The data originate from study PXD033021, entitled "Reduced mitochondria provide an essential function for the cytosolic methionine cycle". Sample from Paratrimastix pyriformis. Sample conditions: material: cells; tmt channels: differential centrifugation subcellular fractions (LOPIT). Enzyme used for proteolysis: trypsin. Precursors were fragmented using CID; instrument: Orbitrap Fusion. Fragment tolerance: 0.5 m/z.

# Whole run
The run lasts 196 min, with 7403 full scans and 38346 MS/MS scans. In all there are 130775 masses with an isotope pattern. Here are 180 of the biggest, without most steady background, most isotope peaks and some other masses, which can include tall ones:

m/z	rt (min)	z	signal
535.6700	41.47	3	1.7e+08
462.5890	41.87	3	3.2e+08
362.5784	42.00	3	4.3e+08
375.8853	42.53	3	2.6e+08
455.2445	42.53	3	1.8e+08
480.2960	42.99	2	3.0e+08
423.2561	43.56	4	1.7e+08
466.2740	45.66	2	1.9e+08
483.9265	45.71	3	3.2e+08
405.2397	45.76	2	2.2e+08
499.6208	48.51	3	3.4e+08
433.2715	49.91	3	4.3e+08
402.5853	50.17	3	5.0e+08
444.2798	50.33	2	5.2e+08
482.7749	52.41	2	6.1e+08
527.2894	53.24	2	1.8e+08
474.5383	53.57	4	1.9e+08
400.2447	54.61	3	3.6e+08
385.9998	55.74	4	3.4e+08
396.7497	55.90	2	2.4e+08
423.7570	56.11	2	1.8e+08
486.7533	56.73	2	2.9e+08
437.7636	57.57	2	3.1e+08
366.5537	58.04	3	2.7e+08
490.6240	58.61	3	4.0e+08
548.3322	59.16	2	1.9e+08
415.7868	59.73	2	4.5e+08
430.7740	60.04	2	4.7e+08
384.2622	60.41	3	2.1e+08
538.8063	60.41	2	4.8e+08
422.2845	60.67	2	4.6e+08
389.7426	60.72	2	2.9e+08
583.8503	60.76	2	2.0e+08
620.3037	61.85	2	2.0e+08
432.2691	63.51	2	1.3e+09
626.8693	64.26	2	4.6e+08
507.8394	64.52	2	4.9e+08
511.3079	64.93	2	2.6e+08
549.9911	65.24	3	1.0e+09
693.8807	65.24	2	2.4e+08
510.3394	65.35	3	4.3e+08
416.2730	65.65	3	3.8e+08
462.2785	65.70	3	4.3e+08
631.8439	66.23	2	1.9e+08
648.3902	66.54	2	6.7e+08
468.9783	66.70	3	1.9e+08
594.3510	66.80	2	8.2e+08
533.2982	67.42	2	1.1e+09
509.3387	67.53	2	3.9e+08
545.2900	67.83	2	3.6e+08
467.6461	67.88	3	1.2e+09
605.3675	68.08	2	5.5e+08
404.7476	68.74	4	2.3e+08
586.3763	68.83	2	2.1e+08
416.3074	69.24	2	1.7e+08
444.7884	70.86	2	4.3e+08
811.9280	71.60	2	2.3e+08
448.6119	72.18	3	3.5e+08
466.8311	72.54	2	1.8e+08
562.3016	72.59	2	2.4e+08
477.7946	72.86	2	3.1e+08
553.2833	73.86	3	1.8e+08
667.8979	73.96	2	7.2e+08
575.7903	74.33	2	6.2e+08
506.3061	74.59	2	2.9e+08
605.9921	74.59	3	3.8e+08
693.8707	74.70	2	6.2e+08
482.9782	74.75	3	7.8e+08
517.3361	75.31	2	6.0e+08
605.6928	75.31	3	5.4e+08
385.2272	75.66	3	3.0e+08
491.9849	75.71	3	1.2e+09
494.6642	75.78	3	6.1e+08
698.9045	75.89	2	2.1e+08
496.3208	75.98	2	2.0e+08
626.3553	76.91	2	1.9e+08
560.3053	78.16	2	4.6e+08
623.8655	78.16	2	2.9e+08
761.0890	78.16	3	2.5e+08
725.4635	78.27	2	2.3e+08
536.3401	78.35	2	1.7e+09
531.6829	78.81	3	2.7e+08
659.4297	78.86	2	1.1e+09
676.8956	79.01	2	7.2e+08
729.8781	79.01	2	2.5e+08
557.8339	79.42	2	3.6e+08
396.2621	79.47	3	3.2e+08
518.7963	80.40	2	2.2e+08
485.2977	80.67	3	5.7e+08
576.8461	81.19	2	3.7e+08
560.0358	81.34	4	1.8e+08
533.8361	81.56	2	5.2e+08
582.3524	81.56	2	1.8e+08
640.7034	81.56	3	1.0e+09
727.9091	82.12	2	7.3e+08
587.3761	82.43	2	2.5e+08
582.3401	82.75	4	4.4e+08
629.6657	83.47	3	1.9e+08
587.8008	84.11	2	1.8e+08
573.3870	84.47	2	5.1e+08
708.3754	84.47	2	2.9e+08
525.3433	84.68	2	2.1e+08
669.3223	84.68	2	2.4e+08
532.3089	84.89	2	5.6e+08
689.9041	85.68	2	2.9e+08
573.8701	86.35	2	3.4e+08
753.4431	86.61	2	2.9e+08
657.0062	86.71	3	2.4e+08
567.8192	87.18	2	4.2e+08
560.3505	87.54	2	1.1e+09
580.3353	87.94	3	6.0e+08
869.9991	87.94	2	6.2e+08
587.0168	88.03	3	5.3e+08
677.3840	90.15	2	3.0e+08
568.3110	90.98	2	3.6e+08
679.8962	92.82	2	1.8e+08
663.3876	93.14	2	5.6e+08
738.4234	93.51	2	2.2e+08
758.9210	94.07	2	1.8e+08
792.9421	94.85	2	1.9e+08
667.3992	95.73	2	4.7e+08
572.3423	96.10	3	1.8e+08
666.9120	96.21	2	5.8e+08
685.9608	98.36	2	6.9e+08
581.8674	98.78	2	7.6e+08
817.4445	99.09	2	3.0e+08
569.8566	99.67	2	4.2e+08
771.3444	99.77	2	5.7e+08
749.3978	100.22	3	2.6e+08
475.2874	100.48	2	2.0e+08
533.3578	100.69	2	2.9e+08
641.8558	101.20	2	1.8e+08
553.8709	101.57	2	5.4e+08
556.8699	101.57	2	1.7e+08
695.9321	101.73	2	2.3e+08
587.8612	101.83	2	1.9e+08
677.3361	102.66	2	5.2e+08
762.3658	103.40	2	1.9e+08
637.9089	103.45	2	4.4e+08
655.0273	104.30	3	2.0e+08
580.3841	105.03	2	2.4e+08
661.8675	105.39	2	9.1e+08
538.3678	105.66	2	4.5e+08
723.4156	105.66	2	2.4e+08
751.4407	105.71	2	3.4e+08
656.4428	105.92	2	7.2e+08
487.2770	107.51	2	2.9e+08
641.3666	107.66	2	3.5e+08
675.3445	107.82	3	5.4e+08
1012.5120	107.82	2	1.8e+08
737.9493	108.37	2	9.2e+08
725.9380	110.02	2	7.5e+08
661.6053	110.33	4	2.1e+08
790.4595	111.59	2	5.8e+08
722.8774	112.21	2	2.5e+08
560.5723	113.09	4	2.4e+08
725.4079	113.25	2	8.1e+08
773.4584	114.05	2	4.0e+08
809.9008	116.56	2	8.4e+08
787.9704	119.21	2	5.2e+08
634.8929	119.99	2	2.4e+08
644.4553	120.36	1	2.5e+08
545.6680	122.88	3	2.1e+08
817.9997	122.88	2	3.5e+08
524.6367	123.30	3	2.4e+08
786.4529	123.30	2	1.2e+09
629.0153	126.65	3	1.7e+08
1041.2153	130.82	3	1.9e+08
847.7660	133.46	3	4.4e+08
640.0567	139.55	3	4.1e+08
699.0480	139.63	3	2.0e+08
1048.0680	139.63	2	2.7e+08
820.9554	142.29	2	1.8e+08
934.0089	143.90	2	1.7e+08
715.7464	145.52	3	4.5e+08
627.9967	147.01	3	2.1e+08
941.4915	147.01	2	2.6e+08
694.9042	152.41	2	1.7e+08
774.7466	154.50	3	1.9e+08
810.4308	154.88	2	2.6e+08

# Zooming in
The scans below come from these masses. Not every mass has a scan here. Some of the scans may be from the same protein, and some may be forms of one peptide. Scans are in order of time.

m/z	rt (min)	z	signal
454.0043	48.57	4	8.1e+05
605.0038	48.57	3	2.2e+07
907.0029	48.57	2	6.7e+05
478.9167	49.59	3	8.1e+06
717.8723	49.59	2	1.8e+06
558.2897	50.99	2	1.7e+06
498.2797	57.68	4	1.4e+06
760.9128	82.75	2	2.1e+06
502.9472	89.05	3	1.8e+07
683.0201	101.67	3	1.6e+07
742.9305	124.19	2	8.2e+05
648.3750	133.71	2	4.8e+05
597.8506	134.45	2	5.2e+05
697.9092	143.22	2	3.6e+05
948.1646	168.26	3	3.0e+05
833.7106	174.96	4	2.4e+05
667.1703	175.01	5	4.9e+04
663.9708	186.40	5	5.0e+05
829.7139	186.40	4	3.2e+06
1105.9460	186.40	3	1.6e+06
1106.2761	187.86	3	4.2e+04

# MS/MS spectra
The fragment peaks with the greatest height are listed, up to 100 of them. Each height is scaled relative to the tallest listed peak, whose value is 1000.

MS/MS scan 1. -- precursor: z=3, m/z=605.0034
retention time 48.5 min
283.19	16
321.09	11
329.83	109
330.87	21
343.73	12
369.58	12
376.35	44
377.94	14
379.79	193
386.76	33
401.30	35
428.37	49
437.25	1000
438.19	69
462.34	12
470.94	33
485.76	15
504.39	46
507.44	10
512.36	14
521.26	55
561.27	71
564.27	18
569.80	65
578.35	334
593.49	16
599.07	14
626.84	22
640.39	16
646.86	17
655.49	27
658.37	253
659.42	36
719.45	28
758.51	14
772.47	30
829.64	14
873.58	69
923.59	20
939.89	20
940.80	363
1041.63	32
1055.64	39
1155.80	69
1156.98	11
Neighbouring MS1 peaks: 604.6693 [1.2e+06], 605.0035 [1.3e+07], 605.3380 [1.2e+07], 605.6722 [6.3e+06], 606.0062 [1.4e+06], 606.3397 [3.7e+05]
Ions assigned:
329.83,y4^2+
376.35,y1
379.79,b5^2+
386.76,y5^2+
428.37,b6-H2O^2+
437.25,b6^2+
470.94,y7^2+
504.39,y2
521.26,b8^2+
561.27,y3
578.35,b9^2+
626.84,b10^2+
655.49,b11^2+
658.37,y4
659.42,y4 13C
719.45,b12^2+
772.47,y5
873.58,b6
940.80,y7
1041.63,b8
1055.64,y8
1155.80,b9
1156.98,b9 13C
Match: [TMT6plex]-RVSADDPANPGQK[TMT6plex]
Confidence: 99%
From: rRNA 2'-O-methyltransferase fibrillarin (PAPYR_3237, A0ABQ8UQ75)

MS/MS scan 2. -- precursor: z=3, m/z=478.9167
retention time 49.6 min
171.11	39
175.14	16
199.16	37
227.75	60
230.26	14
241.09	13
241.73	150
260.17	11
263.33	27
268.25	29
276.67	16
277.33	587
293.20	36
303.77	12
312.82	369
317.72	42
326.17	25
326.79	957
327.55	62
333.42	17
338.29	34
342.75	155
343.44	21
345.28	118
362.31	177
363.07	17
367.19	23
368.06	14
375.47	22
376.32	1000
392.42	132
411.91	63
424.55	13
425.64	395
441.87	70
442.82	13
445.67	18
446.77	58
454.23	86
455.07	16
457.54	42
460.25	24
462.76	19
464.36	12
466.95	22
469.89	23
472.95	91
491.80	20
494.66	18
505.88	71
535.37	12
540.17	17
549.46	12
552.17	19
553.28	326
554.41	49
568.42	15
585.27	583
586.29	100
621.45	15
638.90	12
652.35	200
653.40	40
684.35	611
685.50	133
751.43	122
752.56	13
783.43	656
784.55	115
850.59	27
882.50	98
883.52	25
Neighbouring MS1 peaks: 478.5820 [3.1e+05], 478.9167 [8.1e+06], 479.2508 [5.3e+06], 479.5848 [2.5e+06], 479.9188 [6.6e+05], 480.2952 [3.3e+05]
Ions assigned:
241.73,b2^2+
277.33,b3^2+
293.20,y4^2+
326.79,b4^2+
338.29,y2
342.75,y5^2+
345.28,b1
376.32,b5^2+
392.42,y6^2+
425.64,b6^2+
441.87,y7^2+
454.23,a2
472.95,p-H2O^3+
505.88,b7^2+
553.28,b3
554.41,b3 13C
585.27,y4
586.29,y4 13C
652.35,b4
653.40,b4 13C
684.35,y5
685.50,y5 13C
751.43,b5
752.56,b5 13C
783.43,y6
784.55,y6 13C
850.59,b6
882.50,y7
883.52,y7 13C
Match: [TMT6plex]-DHAVVVC[Carbamidomethyl]SYR
Confidence: 99%
From: rRNA 2'-O-methyltransferase fibrillarin (PAPYR_3237, A0ABQ8UQ75)

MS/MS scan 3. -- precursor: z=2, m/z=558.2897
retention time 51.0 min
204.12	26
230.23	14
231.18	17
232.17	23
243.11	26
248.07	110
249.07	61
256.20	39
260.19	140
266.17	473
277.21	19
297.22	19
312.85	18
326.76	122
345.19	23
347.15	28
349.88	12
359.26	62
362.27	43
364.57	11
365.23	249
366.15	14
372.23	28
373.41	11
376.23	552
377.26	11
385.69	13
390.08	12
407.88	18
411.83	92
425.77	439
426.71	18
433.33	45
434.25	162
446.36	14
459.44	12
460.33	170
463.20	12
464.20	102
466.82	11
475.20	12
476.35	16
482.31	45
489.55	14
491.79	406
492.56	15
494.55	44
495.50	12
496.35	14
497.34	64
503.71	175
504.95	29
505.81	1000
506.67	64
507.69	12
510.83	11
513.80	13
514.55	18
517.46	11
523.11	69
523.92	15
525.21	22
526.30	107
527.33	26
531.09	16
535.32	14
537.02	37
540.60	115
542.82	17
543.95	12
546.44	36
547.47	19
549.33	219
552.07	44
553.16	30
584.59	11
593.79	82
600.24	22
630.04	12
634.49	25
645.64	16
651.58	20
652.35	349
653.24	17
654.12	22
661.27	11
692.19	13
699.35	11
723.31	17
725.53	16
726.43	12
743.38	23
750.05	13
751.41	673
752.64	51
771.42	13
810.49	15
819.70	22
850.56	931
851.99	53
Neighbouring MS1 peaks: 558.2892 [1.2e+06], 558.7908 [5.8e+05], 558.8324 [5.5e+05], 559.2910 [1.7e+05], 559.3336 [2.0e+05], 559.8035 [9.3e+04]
Relative to scan 2, this peptide measures about 319.16 Da lighter. Shared peaks include that scan's b1, b4, b4^2+, b5, b5^2+, b6, b6^2+ and b7^2+. Moved by the same mass: that scan's y4 to 266.17 (y2 here), y5 to 365.23 (y3 here), y6 to 464.20 (y4 here).
Ions assigned:
248.07,y2-H2O
266.17,y2
326.76,b4^2+
345.19,b1
347.15,y3-H2O
365.23,y3
366.15,y3 13C
376.23,b5^2+
425.77,b6^2+
464.20,y4
482.31,b2
505.81,b7^2+
549.33,p-H2O^2+
652.35,b4
653.24,b4 13C
751.41,b5
850.56,b6
Match: [TMT6plex]-DHAVVVC[Carbamidomethyl]S
Confidence: 99%
From: rRNA 2'-O-methyltransferase fibrillarin (PAPYR_3237, A0ABQ8UQ75)

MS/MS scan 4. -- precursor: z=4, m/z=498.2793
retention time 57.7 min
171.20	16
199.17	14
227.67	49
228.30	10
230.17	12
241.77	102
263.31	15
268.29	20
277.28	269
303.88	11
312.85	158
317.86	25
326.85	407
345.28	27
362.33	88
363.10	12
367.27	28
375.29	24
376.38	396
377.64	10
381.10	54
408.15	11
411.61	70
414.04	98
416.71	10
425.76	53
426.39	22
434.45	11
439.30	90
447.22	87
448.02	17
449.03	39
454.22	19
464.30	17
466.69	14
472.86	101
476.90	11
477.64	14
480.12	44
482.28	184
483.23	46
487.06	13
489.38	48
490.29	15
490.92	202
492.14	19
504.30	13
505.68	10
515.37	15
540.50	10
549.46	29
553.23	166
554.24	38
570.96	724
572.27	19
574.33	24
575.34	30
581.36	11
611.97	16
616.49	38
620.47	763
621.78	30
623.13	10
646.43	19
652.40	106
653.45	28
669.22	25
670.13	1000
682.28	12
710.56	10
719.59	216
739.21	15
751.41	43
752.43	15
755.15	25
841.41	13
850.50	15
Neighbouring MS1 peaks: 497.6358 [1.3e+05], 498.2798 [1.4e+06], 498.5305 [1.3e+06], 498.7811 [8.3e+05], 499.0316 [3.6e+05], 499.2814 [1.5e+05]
Against scan 2, the neutral mass is about 555.36 Da heavier. Shared peaks include scan 2's b1, b2^2+, b3, b3^2+, b4, b4^2+, b5 and b6^2+. Moved by the same mass, divided by the ion's charge: scan 2's y4^2+ to 570.96 (y7^2+ here), y5^2+ to 620.47 (y8^2+ here), y6^2+ to 670.13 (y9^2+ here), y7^2+ to 719.59 (y10^2+ here).
Ions assigned:
241.77,b2^2+
277.28,b3^2+
326.85,b4^2+
345.28,b1
376.38,y1
414.04,y8^3+
425.76,b6^2+
447.22,y9^3+ or y5^2+
482.28,b2
483.23,b2 13C
490.92,y6^2+
553.23,b3
554.24,b3 13C
570.96,y7^2+
574.33,y3
620.47,y8^2+
652.40,b4
653.45,b4 13C
670.13,y9^2+
719.59,y10^2+
751.41,b5
752.43,b5 13C
755.15,y11^2+
Match: [TMT6plex]-DHAVVVC[Carbamidomethyl]SYRPTK[TMT6plex]
Confidence: 99%
From: rRNA 2'-O-methyltransferase fibrillarin (PAPYR_3237, A0ABQ8UQ75)

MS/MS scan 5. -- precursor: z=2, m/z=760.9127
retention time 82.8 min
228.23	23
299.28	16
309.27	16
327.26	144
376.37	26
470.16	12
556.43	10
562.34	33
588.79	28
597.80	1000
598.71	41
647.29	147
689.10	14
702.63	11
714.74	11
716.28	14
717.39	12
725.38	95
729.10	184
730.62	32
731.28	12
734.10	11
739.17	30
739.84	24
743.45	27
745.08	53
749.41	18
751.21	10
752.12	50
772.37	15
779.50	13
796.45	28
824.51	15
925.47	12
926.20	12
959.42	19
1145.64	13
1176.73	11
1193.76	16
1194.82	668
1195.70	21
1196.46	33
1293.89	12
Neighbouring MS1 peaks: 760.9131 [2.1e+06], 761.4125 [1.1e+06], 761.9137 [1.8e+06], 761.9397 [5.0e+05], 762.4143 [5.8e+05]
Ions assigned:
228.23,b2
327.26,b3
376.37,y1
562.34,y3
588.79,y9-H2O^2+
597.80,y9^2+
647.29,y10^2+
725.38,y4
752.12,p-H2O^2+
796.45,b8
1194.82,y9
1195.70,y9 13C
Match: NLVPGDTVYGEK[TMT6plex]
Confidence: 99%
From: rRNA 2'-O-methyltransferase fibrillarin (PAPYR_3237, A0ABQ8UQ75)

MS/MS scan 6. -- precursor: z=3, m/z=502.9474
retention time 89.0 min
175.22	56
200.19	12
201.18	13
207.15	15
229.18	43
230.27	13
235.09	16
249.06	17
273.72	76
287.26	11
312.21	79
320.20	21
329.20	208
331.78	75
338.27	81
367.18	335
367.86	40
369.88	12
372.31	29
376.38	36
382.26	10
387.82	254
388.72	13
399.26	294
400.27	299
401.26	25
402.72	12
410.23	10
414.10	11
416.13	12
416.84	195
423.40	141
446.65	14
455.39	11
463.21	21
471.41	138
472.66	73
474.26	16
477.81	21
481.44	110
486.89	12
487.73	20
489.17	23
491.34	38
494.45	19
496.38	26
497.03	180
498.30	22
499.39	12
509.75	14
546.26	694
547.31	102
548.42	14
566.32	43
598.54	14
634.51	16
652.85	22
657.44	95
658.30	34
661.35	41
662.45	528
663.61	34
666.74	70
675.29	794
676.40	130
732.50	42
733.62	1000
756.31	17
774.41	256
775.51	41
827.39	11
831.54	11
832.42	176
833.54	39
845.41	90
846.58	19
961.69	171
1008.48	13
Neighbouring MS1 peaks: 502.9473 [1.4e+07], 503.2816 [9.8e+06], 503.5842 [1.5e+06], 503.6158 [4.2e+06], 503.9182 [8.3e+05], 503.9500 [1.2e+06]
Ions assigned:
175.22,y1
273.72,y4^2+
312.21,y2
329.20,y5-H2O^2+
338.27,y5^2+
367.18,b5^2+
372.31,a2
387.82,y6^2+
399.26,y3
400.27,b2
401.26,b2 13C
416.84,b6^2+
423.40,y7^2+
471.41,a3
481.44,b7^2+ or b3-H2O
497.03,p-H2O^3+
546.26,y4
547.31,y4 13C
662.45,b4
663.61,b4 13C
675.29,y5
676.40,y5 13C
733.62,b5
774.41,y6
775.51,y6 13C
832.42,b6
833.54,b6 13C
845.41,y7
846.58,y7 13C
961.69,b7
Match: [TMT6plex]-GLVYAVEFSHR
Confidence: 99%
From: rRNA 2'-O-methyltransferase fibrillarin (PAPYR_3237, A0ABQ8UQ75)

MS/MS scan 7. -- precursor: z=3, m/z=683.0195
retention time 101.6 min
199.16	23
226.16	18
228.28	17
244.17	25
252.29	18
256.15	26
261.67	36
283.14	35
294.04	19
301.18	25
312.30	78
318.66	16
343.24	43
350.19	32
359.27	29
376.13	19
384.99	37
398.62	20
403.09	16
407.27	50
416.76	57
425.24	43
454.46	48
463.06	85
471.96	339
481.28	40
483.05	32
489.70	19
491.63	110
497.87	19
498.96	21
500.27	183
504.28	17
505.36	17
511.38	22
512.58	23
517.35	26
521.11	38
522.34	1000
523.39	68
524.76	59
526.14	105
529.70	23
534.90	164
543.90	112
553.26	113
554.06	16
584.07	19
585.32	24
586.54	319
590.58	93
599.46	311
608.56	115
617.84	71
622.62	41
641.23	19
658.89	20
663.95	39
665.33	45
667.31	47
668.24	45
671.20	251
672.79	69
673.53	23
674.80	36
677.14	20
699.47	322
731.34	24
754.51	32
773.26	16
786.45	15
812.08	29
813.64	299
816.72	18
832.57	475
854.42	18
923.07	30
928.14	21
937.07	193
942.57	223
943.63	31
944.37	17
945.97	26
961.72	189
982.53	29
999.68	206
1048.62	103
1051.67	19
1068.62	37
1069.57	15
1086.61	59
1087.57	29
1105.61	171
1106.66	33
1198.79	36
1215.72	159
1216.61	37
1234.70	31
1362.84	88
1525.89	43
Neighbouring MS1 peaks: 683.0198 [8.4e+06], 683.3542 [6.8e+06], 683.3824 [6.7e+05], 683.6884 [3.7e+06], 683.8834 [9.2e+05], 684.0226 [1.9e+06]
Ions assigned:
312.30,y2
359.27,b1
425.24,y3
454.46,b2-H2O
471.96,b6^2+
481.28,y7^2+
491.63,b7-H2O^2+
500.27,b7^2+
522.34,y4
523.39,y4 13C
526.14,y13^3+
534.90,b8-H2O^2+
543.90,b8^2+
553.26,y9^2+
586.54,b3
599.46,b9-H2O^2+
608.56,b9^2+
617.84,y10^2+
699.47,b4
812.08,b12^2+
813.64,b5
832.57,y6
937.07,b14^2+
942.57,b6
961.72,y7
999.68,b7
1048.62,y8
1068.62,b8-H2O
1069.57,b8-H2O 13C
1086.61,b8
1087.57,b8 13C
1105.61,y9
1106.66,y9 13C
1215.72,b9
1216.61,b9 13C
1234.70,y10
1362.84,b10
1525.89,b11
Match: [TMT6plex]-EINLNEGSEFYPIHR
Confidence: 99%
From: ABC transporter H family member 2 (PAPYR_9321, A0ABQ8UCT6)

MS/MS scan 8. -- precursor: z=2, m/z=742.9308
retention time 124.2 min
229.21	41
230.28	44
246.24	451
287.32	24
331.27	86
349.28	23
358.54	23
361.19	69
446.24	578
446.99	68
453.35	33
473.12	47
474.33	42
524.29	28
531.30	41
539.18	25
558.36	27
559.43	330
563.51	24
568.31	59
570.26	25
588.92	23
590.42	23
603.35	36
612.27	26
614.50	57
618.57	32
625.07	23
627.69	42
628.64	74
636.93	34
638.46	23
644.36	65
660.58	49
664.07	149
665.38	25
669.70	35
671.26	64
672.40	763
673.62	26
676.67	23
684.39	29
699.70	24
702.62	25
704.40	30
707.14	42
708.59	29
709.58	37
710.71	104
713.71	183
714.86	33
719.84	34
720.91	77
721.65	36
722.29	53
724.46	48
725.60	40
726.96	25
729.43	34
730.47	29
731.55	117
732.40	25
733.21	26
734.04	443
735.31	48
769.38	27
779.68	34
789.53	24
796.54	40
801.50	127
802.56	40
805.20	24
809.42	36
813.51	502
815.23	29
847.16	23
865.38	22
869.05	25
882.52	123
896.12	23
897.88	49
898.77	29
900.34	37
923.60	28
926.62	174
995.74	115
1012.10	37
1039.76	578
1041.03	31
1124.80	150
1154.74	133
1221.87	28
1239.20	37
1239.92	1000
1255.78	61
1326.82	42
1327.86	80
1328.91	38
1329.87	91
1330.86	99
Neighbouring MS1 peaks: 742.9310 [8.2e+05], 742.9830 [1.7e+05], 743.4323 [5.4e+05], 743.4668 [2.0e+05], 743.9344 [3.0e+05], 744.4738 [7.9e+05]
Ions assigned:
229.21,y2-NH3
246.24,y2
331.27,b1
361.19,y3
446.24,b2
559.43,b3
603.35,y5
672.40,b4
734.04,p-H2O^2+
796.54,y7-NH3
813.51,y7
882.52,b6
926.62,y8
995.74,b7
1039.76,y9
1124.80,b8
1154.74,y10
1239.92,b9
Match: [TMT6plex]-TN[Deamidated]IIPIIEDAR
Confidence: 99%
From: rRNA 2'-O-methyltransferase fibrillarin (PAPYR_3237, A0ABQ8UQ75)

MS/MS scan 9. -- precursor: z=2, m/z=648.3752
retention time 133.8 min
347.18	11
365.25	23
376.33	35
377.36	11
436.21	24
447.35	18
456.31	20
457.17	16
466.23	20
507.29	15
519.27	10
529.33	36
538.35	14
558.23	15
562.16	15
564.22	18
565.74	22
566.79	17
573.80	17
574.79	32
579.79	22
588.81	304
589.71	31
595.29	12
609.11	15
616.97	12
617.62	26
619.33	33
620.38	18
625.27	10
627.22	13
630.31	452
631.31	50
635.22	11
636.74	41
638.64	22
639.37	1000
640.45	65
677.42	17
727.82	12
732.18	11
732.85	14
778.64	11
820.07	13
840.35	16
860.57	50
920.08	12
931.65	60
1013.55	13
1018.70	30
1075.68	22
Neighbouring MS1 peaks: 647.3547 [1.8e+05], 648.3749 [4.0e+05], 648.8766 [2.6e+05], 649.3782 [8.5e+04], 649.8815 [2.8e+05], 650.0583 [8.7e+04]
Ions assigned:
365.25,y4
436.21,y5
619.33,b3
620.38,b3 13C
639.37,p-H2O^2+
860.57,b6
931.65,b7
1018.70,b8
1075.68,b9
Match: [TMT6plex]-LLYLGAASGTT
Confidence: 99%
From: rRNA 2'-O-methyltransferase fibrillarin (PAPYR_3237, A0ABQ8UQ75)

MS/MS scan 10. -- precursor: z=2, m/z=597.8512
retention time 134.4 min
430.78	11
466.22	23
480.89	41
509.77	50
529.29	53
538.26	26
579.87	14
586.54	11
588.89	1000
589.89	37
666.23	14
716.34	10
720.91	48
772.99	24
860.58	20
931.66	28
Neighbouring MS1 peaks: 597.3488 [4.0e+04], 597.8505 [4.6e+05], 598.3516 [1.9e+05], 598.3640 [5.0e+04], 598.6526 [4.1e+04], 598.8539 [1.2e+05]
Ions assigned:
588.89,p-H2O^2+
860.58,b6
931.66,b7
Match: [TMT6plex]-LLYLGAASGT
Confidence: 60%
From: rRNA 2'-O-methyltransferase fibrillarin (PAPYR_3237, A0ABQ8UQ75), if the peptide is right

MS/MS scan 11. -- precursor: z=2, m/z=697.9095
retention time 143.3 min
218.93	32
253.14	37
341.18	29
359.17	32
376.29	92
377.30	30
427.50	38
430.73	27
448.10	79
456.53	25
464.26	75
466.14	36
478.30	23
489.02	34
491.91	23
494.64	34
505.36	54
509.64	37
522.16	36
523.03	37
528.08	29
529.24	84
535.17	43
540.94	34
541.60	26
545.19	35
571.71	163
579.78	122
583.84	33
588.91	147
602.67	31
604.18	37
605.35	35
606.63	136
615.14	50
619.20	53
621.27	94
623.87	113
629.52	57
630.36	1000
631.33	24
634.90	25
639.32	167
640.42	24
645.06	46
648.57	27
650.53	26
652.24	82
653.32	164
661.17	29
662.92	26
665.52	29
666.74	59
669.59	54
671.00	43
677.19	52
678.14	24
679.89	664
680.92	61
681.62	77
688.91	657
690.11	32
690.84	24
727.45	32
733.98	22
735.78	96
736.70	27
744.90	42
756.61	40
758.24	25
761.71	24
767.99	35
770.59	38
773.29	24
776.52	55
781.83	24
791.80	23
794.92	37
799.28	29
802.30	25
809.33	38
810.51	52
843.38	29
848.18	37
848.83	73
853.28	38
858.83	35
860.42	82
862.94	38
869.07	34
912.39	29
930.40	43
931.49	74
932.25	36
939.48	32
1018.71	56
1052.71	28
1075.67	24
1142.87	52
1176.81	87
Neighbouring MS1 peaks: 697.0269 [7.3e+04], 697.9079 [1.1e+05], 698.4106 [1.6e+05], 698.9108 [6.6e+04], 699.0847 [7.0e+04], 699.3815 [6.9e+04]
Against scan 9, the neutral mass is about 99.07 Da heavier. The peaks in common include scan 9's b6, b7, b8 and b9. Shifted by that mass: that scan's y4 to 464.26 (y5 here).
Ions assigned:
359.17,y4-H2O
464.26,y5
606.63,y7
688.91,p-H2O^2+
776.52,y9
860.42,b6
931.49,b7
939.48,y10
1018.71,b8
1075.67,b9
1176.81,b10
Match: [TMT6plex]-LLYLGAASGTTV
Confidence: 99%
From: rRNA 2'-O-methyltransferase fibrillarin (PAPYR_3237, A0ABQ8UQ75)

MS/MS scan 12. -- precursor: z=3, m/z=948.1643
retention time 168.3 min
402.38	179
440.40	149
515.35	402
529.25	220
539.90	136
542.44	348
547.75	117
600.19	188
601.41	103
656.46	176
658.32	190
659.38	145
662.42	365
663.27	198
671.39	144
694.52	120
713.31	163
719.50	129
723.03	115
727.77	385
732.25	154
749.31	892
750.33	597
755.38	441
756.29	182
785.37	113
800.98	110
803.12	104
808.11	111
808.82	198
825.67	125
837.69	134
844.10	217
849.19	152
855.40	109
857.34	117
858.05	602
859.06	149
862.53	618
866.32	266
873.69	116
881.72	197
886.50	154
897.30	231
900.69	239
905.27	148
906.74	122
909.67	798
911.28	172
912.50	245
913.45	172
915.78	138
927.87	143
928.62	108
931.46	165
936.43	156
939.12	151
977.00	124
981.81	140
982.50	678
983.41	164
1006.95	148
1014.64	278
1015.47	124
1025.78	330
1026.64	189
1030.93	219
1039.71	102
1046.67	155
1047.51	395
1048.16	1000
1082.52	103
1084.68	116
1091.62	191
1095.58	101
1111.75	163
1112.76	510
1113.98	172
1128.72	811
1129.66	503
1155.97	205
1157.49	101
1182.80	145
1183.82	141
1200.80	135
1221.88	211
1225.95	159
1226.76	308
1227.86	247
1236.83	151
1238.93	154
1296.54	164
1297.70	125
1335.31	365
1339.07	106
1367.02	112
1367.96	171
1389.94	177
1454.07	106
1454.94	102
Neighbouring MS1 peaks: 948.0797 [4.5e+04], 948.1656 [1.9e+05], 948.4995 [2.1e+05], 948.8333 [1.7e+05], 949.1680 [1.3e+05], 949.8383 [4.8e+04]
Ions assigned:
402.38,y3
515.35,y4
542.44,b3
656.46,b4
662.42,y5
663.27,y5 13C
727.77,b11^2+
749.31,y6
755.38,b5
756.29,b5 13C
858.05,y14^2+
862.53,y7
866.32,b13^2+
886.50,b6
909.67,b14^2+
1014.64,b7
1015.47,b7 13C
1025.78,y8
1026.64,y8 13C
1047.51,b16^2+
1112.76,y9
1128.72,b8
1129.66,b8 13C
1226.76,y10
1227.86,y10 13C
1389.94,y11
Match: [TMT6plex]-QAINVMQNPLDYNSYISFLNIR
Confidence: 99%
From: ABC transporter H family member 2 (PAPYR_9321, A0ABQ8UCT6)

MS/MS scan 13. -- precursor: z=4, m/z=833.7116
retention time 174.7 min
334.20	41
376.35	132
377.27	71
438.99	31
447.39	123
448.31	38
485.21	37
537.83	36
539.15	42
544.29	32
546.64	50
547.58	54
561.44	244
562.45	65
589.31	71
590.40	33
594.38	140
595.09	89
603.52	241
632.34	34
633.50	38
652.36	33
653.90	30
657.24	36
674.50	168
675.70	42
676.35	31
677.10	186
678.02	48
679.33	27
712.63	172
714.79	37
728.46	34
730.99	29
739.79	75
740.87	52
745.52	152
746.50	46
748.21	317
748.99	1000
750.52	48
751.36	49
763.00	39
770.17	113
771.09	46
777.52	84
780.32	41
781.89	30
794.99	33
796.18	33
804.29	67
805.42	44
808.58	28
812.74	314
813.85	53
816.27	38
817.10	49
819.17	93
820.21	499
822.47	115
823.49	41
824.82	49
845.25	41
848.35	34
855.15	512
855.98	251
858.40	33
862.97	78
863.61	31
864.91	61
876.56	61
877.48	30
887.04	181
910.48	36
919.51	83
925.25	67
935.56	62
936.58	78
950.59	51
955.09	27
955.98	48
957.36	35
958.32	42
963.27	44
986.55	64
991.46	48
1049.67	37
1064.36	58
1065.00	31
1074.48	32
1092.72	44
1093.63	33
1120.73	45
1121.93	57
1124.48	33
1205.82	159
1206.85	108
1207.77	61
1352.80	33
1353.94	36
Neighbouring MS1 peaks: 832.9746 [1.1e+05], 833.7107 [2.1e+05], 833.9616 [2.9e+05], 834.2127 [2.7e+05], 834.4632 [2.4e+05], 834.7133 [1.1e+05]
Ions assigned:
376.35,y1
447.39,y2
448.31,y2 13C
561.44,y3
562.45,y3 13C
603.52,b9^2+
674.50,y4
677.10,b10^2+
712.63,b11^2+
745.52,y5
746.50,y5 13C
770.17,b12^2+
777.52,b5
812.74,y13^2+
855.15,b14^2+
876.56,b6
877.48,b6 13C
955.09,y16^2+
1092.72,b8
1093.63,b8 13C
1120.73,y19^2+
1205.82,b9
1206.85,b9 13C
1352.80,b10
Match: [TMT6plex]-M[Oxidation]LVGMVDTIFADVAQPNQAQIVAINAK[TMT6plex]
Confidence: 90%
Close rivals: [TMT6plex]-MLVGM[Oxidation]VDTIFADVAQPNQAQIVAINAK[TMT6plex] (5%)
Localization is not certain.
From: rRNA 2'-O-methyltransferase fibrillarin (PAPYR_3237, A0ABQ8UQ75)

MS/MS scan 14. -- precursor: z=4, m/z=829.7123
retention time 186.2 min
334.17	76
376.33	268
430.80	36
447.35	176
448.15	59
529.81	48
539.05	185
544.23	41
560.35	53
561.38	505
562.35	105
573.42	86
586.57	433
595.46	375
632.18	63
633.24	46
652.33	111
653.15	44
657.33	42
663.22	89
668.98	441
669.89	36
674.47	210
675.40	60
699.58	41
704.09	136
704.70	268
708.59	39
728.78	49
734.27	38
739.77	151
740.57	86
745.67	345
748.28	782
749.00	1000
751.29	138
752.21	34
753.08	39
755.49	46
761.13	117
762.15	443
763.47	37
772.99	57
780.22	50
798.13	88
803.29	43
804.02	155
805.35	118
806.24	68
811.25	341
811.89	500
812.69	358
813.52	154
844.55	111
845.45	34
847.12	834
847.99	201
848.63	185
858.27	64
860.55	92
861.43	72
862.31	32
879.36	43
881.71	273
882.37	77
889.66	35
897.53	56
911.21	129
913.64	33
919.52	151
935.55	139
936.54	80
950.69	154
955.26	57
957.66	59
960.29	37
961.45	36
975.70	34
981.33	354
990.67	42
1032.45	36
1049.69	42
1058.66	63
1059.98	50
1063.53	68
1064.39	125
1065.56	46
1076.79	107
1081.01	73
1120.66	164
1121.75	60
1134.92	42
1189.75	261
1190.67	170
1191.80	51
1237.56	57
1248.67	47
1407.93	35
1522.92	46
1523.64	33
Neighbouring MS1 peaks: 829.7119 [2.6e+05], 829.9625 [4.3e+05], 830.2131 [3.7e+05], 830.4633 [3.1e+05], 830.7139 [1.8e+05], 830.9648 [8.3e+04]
Compared with scan 13, the neutral mass is about 16.00 Da lighter. The peaks in common include scan 13's y1, y2, y3, y4, y5, y16^2+ and y19^2+. Shifted by that mass, divided by the ion's charge: scan 13's b6 to 860.55, b9 to 1189.75, b9^2+ to 595.46, b10^2+ to 668.98, b12^2+ to 762.15.
Ions assigned:
376.33,y1
447.35,y2
539.05,b8^2+
561.38,y3
562.35,y3 13C
573.42,b3
595.46,b9^2+
668.98,b10^2+
674.47,y4
675.40,y4 13C
745.67,y5
762.15,b12^2+
811.89,b13^2+
844.55,y6
845.45,y6 13C
847.12,b14^2+
860.55,b6
897.53,y15^2+
911.21,b15^2+
950.69,b16-H2O^2+
955.26,y16^2+
957.66,y7
975.70,b7
990.67,y17^2+
1058.66,b8-H2O
1064.39,y18^2+
1120.66,y19^2+
1189.75,b9
1190.67,b9 13C
1407.93,b11
1522.92,b12
Match: [TMT6plex]-MLVGMVDTIFADVAQPNQAQIVAINAK[TMT6plex]
Confidence: 99%
From: rRNA 2'-O-methyltransferase fibrillarin (PAPYR_3237, A0ABQ8UQ75)

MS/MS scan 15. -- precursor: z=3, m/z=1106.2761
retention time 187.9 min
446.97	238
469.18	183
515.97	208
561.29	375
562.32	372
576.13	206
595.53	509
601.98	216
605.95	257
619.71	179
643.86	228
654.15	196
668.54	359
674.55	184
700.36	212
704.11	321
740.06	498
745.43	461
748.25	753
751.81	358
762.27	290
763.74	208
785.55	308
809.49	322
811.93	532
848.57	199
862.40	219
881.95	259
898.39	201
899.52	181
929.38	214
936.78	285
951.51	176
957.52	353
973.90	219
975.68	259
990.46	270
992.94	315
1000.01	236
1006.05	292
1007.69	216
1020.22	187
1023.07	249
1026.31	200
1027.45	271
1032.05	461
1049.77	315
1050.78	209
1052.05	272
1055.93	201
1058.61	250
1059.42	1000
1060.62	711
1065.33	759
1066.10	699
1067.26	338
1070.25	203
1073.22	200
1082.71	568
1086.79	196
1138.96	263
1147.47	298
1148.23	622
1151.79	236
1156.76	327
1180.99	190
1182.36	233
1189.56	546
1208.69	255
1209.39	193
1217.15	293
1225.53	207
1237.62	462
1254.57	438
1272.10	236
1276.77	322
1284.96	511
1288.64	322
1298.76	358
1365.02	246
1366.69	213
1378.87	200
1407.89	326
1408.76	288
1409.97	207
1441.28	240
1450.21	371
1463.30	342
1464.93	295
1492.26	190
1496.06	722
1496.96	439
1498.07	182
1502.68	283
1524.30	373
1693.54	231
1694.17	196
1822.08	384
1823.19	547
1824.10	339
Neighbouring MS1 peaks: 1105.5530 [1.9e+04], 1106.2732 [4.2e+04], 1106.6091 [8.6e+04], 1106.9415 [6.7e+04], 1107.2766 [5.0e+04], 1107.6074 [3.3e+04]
Against scan 14, the neutral mass is about 0.99 Da heavier. The peaks in common include scan 14's b7, b9, b11, y3, y4 and y5.
Ions assigned:
561.29,y3
674.55,y4
745.43,y5
848.57,y14^2+
898.39,y15^2+
957.52,y7 or b7-H2O
975.68,b7
1058.61,b8-H2O
1156.76,y9
1180.99,b20^2+
1189.56,b9
1237.62,b21^2+
1284.96,y10
1378.87,b24^2+
1407.89,b11
1408.76,b11 13C
1496.06,y12
1496.96,y12 13C
1822.08,b15
Match: [TMT6plex]-MLVGMVDTIFADVAQ[Deamidated]PNQAQIVAINAK[TMT6plex]
Confidence: 55%
Close rivals: [TMT6plex]-MLVGMVDTIFADVAQPN[Deamidated]QAQIVAINAK[TMT6plex] (10%)
Localization is not certain.
From: rRNA 2'-O-methyltransferase fibrillarin (PAPYR_3237, A0ABQ8UQ75), if the peptide is right

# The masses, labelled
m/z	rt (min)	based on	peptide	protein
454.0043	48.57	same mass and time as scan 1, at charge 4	[TMT6plex]-RVSADDPANPGQK[TMT6plex]	rRNA 2'-O-methyltransferase fibrillarin (A0ABQ8UQ75)
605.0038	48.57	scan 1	[TMT6plex]-RVSADDPANPGQK[TMT6plex]	rRNA 2'-O-methyltransferase fibrillarin (A0ABQ8UQ75)
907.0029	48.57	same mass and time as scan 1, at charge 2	[TMT6plex]-RVSADDPANPGQK[TMT6plex]	rRNA 2'-O-methyltransferase fibrillarin (A0ABQ8UQ75)
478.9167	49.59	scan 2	[TMT6plex]-DHAVVVC[Carbamidomethyl]SYR	rRNA 2'-O-methyltransferase fibrillarin (A0ABQ8UQ75)
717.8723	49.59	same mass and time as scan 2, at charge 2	[TMT6plex]-DHAVVVC[Carbamidomethyl]SYR	rRNA 2'-O-methyltransferase fibrillarin (A0ABQ8UQ75)
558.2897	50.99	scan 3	[TMT6plex]-DHAVVVC[Carbamidomethyl]S	rRNA 2'-O-methyltransferase fibrillarin (A0ABQ8UQ75)
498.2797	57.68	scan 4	[TMT6plex]-DHAVVVC[Carbamidomethyl]SYRPTK[TMT6plex]	rRNA 2'-O-methyltransferase fibrillarin (A0ABQ8UQ75)
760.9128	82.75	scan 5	NLVPGDTVYGEK[TMT6plex]	rRNA 2'-O-methyltransferase fibrillarin (A0ABQ8UQ75)
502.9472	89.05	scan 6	[TMT6plex]-GLVYAVEFSHR	rRNA 2'-O-methyltransferase fibrillarin (A0ABQ8UQ75)
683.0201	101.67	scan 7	[TMT6plex]-EINLNEGSEFYPIHR	ABC transporter H family member 2 (A0ABQ8UCT6)
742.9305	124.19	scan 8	[TMT6plex]-TN[Deamidated]IIPIIEDAR	rRNA 2'-O-methyltransferase fibrillarin (A0ABQ8UQ75)
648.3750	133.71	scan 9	[TMT6plex]-LLYLGAASGTT	rRNA 2'-O-methyltransferase fibrillarin (A0ABQ8UQ75)
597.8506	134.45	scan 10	[TMT6plex]-LLYLGAASGT (uncertain)	rRNA 2'-O-methyltransferase fibrillarin (A0ABQ8UQ75), if the peptide is right
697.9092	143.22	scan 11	[TMT6plex]-LLYLGAASGTTV	rRNA 2'-O-methyltransferase fibrillarin (A0ABQ8UQ75)
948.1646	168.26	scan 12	[TMT6plex]-QAINVMQNPLDYNSYISFLNIR	ABC transporter H family member 2 (A0ABQ8UCT6)
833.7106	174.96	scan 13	[TMT6plex]-M[Oxidation]LVGMVDTIFADVAQPNQAQIVAINAK[TMT6plex] (site uncertain)	rRNA 2'-O-methyltransferase fibrillarin (A0ABQ8UQ75)
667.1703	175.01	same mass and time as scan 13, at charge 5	[TMT6plex]-M[Oxidation]LVGMVDTIFADVAQPNQAQIVAINAK[TMT6plex] (site uncertain)	rRNA 2'-O-methyltransferase fibrillarin (A0ABQ8UQ75)
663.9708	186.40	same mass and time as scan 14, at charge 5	[TMT6plex]-MLVGMVDTIFADVAQPNQAQIVAINAK[TMT6plex]	rRNA 2'-O-methyltransferase fibrillarin (A0ABQ8UQ75)
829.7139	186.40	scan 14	[TMT6plex]-MLVGMVDTIFADVAQPNQAQIVAINAK[TMT6plex]	rRNA 2'-O-methyltransferase fibrillarin (A0ABQ8UQ75)
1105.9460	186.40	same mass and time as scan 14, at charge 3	[TMT6plex]-MLVGMVDTIFADVAQPNQAQIVAINAK[TMT6plex]	rRNA 2'-O-methyltransferase fibrillarin (A0ABQ8UQ75)
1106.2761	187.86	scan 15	[TMT6plex]-MLVGMVDTIFADVAQ[Deamidated]PNQAQIVAINAK[TMT6plex] (uncertain)	rRNA 2'-O-methyltransferase fibrillarin (A0ABQ8UQ75), if the peptide is right

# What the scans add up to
- Scans 1, 2, 3, 4, 5, 6, 8, 9, 11, 13 and 14: 10 peptides of rRNA 2'-O-methyltransferase fibrillarin (PAPYR_3237, A0ABQ8UQ75). These scans cover residues 97-121, 153-164, 175-185, 198-208, 215-241 and 295-307 of its 317 residues. Scans 10 and 15 may belong here too.
- Scans 7 and 12: 2 peptides of ABC transporter H family member 2 (PAPYR_9321, A0ABQ8UCT6). These scans cover residues 67-81 and 275-296 of its 303 residues.